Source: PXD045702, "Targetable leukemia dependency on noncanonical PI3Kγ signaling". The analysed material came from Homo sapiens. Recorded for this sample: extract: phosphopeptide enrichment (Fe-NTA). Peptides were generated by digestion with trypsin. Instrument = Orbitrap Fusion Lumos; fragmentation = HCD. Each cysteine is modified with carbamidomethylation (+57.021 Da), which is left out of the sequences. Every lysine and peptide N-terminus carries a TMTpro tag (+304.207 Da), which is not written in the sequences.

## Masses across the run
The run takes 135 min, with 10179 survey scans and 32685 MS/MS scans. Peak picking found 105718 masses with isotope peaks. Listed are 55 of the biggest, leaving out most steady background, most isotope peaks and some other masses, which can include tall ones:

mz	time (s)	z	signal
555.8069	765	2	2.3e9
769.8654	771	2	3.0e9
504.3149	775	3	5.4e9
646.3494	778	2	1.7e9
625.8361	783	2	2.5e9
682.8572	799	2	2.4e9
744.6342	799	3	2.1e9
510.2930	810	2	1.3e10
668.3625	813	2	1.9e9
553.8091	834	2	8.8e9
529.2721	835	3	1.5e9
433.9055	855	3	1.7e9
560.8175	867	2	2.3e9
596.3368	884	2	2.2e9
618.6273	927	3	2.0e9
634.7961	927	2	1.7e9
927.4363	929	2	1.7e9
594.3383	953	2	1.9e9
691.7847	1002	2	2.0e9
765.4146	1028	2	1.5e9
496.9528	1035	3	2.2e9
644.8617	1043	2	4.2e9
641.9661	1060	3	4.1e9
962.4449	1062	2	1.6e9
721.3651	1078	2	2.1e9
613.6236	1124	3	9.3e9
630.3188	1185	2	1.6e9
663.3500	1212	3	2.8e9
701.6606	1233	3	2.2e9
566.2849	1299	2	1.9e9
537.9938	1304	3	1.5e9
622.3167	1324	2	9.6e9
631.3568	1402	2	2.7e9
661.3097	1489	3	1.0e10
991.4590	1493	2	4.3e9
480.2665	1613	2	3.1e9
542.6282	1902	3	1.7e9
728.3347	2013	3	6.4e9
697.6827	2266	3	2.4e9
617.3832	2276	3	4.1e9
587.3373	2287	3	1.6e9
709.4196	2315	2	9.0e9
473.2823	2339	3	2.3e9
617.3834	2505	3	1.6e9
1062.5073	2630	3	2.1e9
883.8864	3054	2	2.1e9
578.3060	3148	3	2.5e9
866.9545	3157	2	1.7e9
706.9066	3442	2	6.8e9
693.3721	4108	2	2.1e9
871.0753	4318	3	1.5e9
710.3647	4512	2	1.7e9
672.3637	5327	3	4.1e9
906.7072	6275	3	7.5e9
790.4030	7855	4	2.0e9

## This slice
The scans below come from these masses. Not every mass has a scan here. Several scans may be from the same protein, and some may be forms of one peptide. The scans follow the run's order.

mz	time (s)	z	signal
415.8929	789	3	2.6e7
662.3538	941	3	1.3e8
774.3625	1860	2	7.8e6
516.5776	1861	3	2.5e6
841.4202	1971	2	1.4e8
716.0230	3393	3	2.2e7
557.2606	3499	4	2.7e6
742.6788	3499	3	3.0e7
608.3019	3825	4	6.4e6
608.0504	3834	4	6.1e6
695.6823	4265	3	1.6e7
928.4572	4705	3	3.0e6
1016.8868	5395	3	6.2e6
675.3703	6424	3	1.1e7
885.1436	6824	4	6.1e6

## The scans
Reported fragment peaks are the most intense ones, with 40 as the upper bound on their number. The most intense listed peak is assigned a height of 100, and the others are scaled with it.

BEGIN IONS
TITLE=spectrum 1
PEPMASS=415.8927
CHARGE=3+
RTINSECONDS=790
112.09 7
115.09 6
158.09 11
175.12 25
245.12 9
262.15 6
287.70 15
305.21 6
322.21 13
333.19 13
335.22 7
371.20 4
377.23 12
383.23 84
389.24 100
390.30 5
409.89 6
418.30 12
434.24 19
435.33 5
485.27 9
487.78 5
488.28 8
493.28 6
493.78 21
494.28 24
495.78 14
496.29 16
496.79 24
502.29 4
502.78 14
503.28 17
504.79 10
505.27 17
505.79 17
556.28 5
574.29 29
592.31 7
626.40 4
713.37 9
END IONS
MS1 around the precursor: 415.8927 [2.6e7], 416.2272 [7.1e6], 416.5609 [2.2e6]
Shortlist: {"LRS[Phospho]ATASR": 0.99}
Source protein: Ribosomal protein S6 kinase alpha-4 (RPS6KA4, O75676)
Fragment matches: 112.09 [R-NH3 immonium], 158.09 [y1-NH3], 175.12 [y1], 245.12 [y2-NH3], 262.15 [y2], 287.70 [b2++], 305.21 [intact tag], 322.21 [b3-H3PO4++], 333.19 [y3], 371.20 [b3++], 383.23 [parent-H3PO4+++], 390.30 [a1], 409.89 [parent-H2O+++], 418.30 [b1], 434.24 [y4], 505.27 [y5], 574.29 [y6-H3PO4]

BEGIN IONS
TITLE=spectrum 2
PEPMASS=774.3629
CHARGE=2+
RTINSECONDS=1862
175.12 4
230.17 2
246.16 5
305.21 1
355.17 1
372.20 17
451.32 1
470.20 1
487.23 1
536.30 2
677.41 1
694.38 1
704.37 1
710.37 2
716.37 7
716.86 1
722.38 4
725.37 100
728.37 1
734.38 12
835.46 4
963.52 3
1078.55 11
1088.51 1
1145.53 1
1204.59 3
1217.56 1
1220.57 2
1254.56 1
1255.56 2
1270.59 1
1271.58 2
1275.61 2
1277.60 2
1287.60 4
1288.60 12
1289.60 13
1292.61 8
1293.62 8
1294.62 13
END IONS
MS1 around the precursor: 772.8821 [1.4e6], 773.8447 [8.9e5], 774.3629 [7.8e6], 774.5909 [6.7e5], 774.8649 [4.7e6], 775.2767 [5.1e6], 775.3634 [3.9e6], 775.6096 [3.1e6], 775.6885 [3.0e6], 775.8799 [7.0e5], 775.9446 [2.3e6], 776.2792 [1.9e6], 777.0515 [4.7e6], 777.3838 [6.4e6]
Shortlist: {"GSSWLQDGS[Phospho]AR": 0.99}
Source protein: Ribosomal protein S6 kinase alpha-4 (RPS6KA4, O75676)
Fragment matches: 175.12 [y1], 246.16 [y2], 305.21 [intact tag], 372.20 [y4-H3PO4], 487.23 [y5-H3PO4], 536.30 [b3], 694.38 [a4], 704.37 [b4-H2O], 722.38 [b4], 725.37 [parent-H3PO4++], 728.37 [y7-H3PO4], 835.46 [b5], 963.52 [b6], 1078.55 [b7], 1088.51 [y10-H3PO4], 1204.59 [b9-H3PO4]

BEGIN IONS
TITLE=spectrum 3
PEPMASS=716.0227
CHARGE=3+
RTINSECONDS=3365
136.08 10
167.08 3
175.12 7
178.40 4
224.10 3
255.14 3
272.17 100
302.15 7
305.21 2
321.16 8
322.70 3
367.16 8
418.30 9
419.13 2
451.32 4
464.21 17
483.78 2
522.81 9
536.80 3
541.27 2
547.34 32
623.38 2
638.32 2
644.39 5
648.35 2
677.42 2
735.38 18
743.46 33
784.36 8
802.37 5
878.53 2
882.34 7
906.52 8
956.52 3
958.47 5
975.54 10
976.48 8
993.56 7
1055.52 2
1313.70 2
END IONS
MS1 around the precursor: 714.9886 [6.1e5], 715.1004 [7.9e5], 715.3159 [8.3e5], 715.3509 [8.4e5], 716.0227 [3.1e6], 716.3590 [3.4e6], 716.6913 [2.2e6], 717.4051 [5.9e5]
Shortlist: {"LEPVYSPPGS[Phospho]PPPGDPR": 0.55, "LEPVYS[Phospho]PPGSPPPGDPR": 0.40}
Source protein: Ribosomal protein S6 kinase alpha-4 (RPS6KA4, O75676)
Fragment matches, assuming the first: 136.08 [Y immonium], 175.12 [y1], 255.14 [y2-NH3], 272.17 [y2], 305.21 [intact tag], 367.16 [internal PPGD], 418.30 [b1], 419.13 [internal PPGS[Phospho]], 464.21 [internal PPPGD], 541.27 [y5], 547.34 [b2], 638.32 [y6], 644.39 [b3], 735.38 [y7], 743.46 [b4], 878.53 [a5], 906.52 [b5], 958.47 [y10-H3PO4], 975.54 [b6-H2O], 993.56 [b6], 1055.52 [y11-H3PO4], 1313.70 [b10-H3PO4]

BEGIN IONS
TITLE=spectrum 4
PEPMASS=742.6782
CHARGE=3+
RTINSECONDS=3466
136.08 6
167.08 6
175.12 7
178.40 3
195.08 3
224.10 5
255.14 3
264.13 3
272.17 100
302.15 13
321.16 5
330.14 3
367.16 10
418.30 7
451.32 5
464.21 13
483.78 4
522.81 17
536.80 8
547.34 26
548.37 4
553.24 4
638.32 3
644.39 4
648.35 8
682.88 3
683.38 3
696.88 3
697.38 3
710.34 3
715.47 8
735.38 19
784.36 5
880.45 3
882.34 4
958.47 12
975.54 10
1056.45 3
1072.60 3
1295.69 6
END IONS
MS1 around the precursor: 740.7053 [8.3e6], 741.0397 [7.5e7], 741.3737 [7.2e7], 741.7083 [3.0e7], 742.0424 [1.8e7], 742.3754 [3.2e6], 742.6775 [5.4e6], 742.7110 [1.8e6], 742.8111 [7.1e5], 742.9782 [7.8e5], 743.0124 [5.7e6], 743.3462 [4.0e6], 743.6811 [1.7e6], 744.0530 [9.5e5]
Shortlist: {"LEPVYS[Phospho]PPGS[Phospho]PPPGDPR": 0.99}
Source protein: Ribosomal protein S6 kinase alpha-4 (RPS6KA4, O75676)
Fragment matches: 136.08 [Y immonium], 175.12 [y1], 255.14 [y2-NH3], 272.17 [y2], 367.16 [internal PPGD], 418.30 [b1], 464.21 [internal PPPGD], 547.34 [b2], 638.32 [y6], 644.39 [b3], 735.38 [y7], 958.47 [y10-H3PO4], 975.54 [b6-H3PO4], 1056.45 [y10], 1072.60 [b7-H3PO4]

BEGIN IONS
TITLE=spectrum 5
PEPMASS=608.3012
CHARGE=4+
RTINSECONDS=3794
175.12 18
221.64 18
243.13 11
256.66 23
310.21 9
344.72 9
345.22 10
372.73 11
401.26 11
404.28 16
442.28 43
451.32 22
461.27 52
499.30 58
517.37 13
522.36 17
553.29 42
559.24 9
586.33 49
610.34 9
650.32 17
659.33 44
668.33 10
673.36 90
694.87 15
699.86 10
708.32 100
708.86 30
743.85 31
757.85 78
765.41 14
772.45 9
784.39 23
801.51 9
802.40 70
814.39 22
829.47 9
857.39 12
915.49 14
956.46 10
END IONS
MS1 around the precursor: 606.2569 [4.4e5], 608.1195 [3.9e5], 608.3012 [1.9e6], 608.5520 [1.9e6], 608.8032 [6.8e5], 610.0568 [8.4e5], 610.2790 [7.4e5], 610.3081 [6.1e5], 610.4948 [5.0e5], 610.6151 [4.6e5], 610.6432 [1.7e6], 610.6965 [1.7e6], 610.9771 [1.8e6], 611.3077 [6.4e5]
Shortlist: {"SS[Phospho]PPLRT[Phospho]PDVLESSGPAVR at M+1": 0.85, "S[Phospho]SPPLRT[Phospho]PDVLESSGPAVR at M+1": 0.15}
Source protein: Ribosomal protein S6 kinase alpha-4 (RPS6KA4, O75676)
Fragment matches, assuming the first: 175.12 [y1], 221.64 [y4++], 243.13 [internal LE], 345.22 [y3], 442.28 [y4], 461.27 [b2-H3PO4], 499.30 [y5], 553.29 [b7-H3PO4++], 559.24 [b2], 586.33 [y6], 659.33 [b9-H3PO4++], 673.36 [y7], 708.32 [b9++], 708.86 [b10-H3PO4++], 757.85 [b10++], 765.41 [b11-H3PO4++], 784.39 [y8-H2O], 802.40 [y8], 814.39 [b11++], 915.49 [y9]

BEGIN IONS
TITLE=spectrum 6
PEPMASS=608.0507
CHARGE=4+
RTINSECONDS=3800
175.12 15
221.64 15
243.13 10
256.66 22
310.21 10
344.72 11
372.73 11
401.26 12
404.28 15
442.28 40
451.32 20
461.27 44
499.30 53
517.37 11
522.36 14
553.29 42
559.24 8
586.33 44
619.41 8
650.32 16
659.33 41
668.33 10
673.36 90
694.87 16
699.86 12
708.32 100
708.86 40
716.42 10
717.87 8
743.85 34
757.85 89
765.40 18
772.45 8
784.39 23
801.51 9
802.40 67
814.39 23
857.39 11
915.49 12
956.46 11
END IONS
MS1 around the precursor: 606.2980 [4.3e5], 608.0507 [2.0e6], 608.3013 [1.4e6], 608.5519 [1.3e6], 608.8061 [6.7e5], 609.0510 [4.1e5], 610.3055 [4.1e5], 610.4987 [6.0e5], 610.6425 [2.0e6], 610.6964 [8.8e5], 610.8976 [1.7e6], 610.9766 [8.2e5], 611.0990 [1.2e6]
Shortlist: {"SS[Phospho]PPLRT[Phospho]PDVLESSGPAVR": 0.85, "S[Phospho]SPPLRT[Phospho]PDVLESSGPAVR": 0.15}
Source protein: Ribosomal protein S6 kinase alpha-4 (RPS6KA4, O75676)
Fragment matches, assuming the first: 175.12 [y1], 221.64 [y4++], 243.13 [internal LE], 442.28 [y4], 461.27 [b2-H3PO4], 499.30 [y5], 553.29 [b7-H3PO4++], 559.24 [b2], 586.33 [y6], 659.33 [b9-H3PO4++], 673.36 [y7], 708.32 [b9++], 708.86 [b10-H3PO4++], 757.85 [b10++], 765.40 [b11-H3PO4++], 784.39 [y8-H2O], 802.40 [y8], 814.39 [b11++], 915.49 [y9]

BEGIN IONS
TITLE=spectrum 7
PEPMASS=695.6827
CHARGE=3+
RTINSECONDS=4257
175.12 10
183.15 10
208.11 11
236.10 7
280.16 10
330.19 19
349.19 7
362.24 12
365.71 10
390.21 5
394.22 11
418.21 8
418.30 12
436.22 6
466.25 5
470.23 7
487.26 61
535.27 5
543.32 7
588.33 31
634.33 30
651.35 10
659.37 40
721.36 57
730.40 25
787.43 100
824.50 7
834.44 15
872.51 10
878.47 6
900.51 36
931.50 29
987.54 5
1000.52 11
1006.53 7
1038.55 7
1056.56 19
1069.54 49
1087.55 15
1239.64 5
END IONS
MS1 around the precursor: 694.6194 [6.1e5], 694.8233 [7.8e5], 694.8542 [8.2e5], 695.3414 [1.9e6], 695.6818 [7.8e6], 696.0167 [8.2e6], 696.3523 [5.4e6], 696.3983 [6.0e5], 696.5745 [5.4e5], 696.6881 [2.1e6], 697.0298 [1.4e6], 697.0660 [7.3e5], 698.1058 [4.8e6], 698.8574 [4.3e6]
Shortlist: {"GPEAAGLSS[Phospho]PLSFPSQR": 0.99}
Source protein: Histone-lysine N-methyltransferase, H3 lysine-79 specific (DOT1L, Q8TEK3)
Fragment matches: 175.12 [y1], 362.24 [b1], 390.21 [y3], 466.25 [y8++], 470.23 [y4-NH3], 487.26 [y4], 588.33 [b3], 634.33 [y5], 659.37 [b4], 721.36 [y6], 730.40 [b5], 787.43 [b6], 834.44 [y7], 872.51 [a7], 900.51 [b7], 931.50 [y8], 987.54 [b8], 1000.52 [y9-H3PO4], 1056.56 [b9-H3PO4], 1087.55 [y10-H3PO4]

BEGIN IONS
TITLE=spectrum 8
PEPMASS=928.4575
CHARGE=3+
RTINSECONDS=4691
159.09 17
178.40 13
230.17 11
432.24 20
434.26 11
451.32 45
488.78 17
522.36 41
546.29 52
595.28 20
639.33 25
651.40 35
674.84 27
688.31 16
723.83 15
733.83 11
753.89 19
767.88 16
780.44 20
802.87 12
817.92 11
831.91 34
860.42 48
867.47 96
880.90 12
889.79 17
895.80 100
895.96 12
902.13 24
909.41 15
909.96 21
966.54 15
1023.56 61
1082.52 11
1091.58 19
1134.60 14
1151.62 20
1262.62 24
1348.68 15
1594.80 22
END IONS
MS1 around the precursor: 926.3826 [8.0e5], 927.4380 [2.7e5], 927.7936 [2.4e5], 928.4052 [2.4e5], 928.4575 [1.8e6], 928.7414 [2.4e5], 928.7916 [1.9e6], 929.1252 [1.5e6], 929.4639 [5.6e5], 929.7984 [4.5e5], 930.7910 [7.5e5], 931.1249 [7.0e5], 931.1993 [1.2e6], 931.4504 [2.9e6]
Shortlist: {"EGRFS[Phospho]LDGEAWQGVSEEAK": 0.99}
Source protein: Ribosomal protein S6 kinase alpha-4 (RPS6KA4, O75676)
Fragment matches: 159.09 [W immonium], 432.24 [b5-H3PO4++], 434.26 [b1], 451.32 [y1], 488.78 [b6-H3PO4++], 522.36 [y2], 546.29 [b7-H3PO4++], 595.28 [b7++], 639.33 [b9-H3PO4++], 651.40 [y3], 674.84 [b10-H3PO4++], 688.31 [b9++], 723.83 [b10++], 767.88 [b11-H3PO4++], 780.44 [y4], 831.91 [b12-H3PO4++], 860.42 [b13-H3PO4++], 867.47 [y5], 880.90 [b12++], 895.80 [parent-H3PO4+++], 909.41 [b13++], 909.96 [b14-H3PO4++], 966.54 [y6], 1023.56 [y7], 1082.52 [b17-H3PO4++], 1091.58 [b7-H3PO4], 1134.60 [y8-NH3], 1151.62 [y8], 1348.68 [b10-H3PO4], 1594.80 [y12]

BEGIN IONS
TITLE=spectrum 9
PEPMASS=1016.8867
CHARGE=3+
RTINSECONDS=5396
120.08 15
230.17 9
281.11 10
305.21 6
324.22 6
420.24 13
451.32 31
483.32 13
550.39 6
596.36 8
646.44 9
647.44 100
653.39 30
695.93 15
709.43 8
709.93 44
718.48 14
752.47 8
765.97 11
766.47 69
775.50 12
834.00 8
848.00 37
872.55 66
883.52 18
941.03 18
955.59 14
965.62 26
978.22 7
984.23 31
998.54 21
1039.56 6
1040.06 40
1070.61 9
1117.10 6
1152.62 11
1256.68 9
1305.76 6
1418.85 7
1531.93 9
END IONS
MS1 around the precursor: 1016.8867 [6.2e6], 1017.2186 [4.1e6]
Shortlist: {"DLKPENILYADDT[Phospho]PGAPVK": 0.99}
Source protein: Ribosomal protein S6 kinase alpha-4 (RPS6KA4, O75676)
Fragment matches: 305.21 [intact tag], 324.22 [y3++], 420.24 [b1], 451.32 [y1], 483.32 [b3++], 550.39 [y2], 596.36 [b5++], 647.44 [y3], 653.39 [b6++], 709.93 [b7++], 718.48 [y4], 766.47 [b8++], 775.50 [y5], 848.00 [b9++], 872.55 [y6], 883.52 [b10++], 941.03 [b11++], 955.59 [y7-H3PO4], 965.62 [b3], 984.23 [parent-H3PO4+++], 998.54 [b12++], 1040.06 [b13-H3PO4++], 1070.61 [y8-H3PO4], 1117.10 [b15-H3PO4++], 1152.62 [b16-H3PO4++], 1256.68 [y10-H3PO4], 1305.76 [b6], 1418.85 [b7], 1531.93 [b8]

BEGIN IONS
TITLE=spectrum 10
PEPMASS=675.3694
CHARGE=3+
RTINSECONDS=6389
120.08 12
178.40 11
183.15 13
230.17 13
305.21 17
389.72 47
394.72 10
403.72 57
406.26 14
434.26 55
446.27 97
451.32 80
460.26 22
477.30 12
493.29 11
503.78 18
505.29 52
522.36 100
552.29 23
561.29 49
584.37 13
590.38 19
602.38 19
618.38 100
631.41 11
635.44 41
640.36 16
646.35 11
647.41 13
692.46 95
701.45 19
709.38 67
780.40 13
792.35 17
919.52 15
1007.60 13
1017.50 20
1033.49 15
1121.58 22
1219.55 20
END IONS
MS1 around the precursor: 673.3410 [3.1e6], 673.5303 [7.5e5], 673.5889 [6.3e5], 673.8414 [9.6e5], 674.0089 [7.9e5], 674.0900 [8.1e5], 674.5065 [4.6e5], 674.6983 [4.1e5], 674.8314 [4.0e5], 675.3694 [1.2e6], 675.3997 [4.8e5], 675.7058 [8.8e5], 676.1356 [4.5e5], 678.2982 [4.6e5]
Shortlist: {"STFS[Phospho]PISDIGLAK": 0.98}
Source protein: Histone-lysine N-methyltransferase, H3 lysine-79 specific (DOT1L, Q8TEK3)
Fragment matches: 120.08 [F immonium], 305.21 [intact tag], 451.32 [y1], 493.29 [b2], 522.36 [y2], 635.44 [y3], 640.36 [b3], 692.46 [y4], 709.38 [b4-H3PO4], 919.52 [b6-H3PO4], 1007.60 [y7], 1017.50 [b6], 1121.58 [b8-H3PO4], 1219.55 [b8]

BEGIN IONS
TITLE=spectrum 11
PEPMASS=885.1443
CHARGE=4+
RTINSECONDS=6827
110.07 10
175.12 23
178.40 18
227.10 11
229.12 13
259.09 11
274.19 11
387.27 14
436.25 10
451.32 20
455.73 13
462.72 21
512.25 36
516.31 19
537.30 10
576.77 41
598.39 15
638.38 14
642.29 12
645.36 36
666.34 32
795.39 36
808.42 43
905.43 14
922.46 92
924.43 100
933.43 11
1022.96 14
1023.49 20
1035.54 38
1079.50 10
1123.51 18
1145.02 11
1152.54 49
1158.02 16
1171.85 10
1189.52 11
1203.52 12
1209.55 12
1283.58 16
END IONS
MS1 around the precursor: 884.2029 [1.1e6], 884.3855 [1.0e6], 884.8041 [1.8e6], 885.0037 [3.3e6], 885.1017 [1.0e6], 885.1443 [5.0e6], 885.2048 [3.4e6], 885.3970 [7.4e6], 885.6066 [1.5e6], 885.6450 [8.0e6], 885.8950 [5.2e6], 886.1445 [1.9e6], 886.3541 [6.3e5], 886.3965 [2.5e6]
Shortlist: {"MTEEEVEMLVAGHEDS[Phospho]NGCINYEELVR": 0.99}
Source protein: Isoform Smooth muscle of Myosin light polypeptide 6 (MYL6, P60660-2)
Fragment matches: 110.07 [H immonium], 175.12 [y1], 229.12 [internal EV], 259.09 [internal EE], 274.19 [y2], 387.27 [y3], 436.25 [b1], 516.31 [y4], 537.30 [b2], 645.36 [y5], 666.34 [b3], 795.39 [b4], 808.42 [y6], 905.43 [y7-NH3], 922.46 [y7], 924.43 [b5], 1023.49 [b6], 1035.54 [y8], 1152.54 [b7], 1283.58 [b8]

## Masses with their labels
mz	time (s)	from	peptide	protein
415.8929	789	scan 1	LRS[Phospho]ATASR	RPS6KA4
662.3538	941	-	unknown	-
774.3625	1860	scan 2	GSSWLQDGS[Phospho]AR	RPS6KA4
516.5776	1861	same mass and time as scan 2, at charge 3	GSSWLQDGS[Phospho]AR	RPS6KA4
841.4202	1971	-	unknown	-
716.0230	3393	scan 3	LEPVYSPPGS[Phospho]PPPGDPR (site uncertain)	RPS6KA4
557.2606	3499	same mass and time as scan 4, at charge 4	LEPVYS[Phospho]PPGS[Phospho]PPPGDPR	RPS6KA4
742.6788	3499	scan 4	LEPVYS[Phospho]PPGS[Phospho]PPPGDPR	RPS6KA4
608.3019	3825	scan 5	SS[Phospho]PPLRT[Phospho]PDVLESSGPAVR at M+1 (site uncertain)	RPS6KA4
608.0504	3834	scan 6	SS[Phospho]PPLRT[Phospho]PDVLESSGPAVR (site uncertain)	RPS6KA4
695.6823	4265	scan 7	GPEAAGLSS[Phospho]PLSFPSQR	DOT1L
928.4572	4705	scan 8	EGRFS[Phospho]LDGEAWQGVSEEAK	RPS6KA4
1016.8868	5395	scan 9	DLKPENILYADDT[Phospho]PGAPVK	RPS6KA4
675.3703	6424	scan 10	STFS[Phospho]PISDIGLAK	DOT1L
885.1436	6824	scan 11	MTEEEVEMLVAGHEDS[Phospho]NGCINYEELVR	MYL6

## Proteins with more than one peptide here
- Scans 1, 2, 3, 4, 5, 6, 8 and 9: 6 peptides of Ribosomal protein S6 kinase alpha-4 (RPS6KA4, O75676). These scans cover residues 338-354, 530-548, 630-648, 670-699 and 735-742 of its 772 residues.
- Scans 7 and 10: 2 peptides of Histone-lysine N-methyltransferase, H3 lysine-79 specific (DOT1L, Q8TEK3). These scans cover residues 1243-1255 and 1341-1357 of its 1537 residues.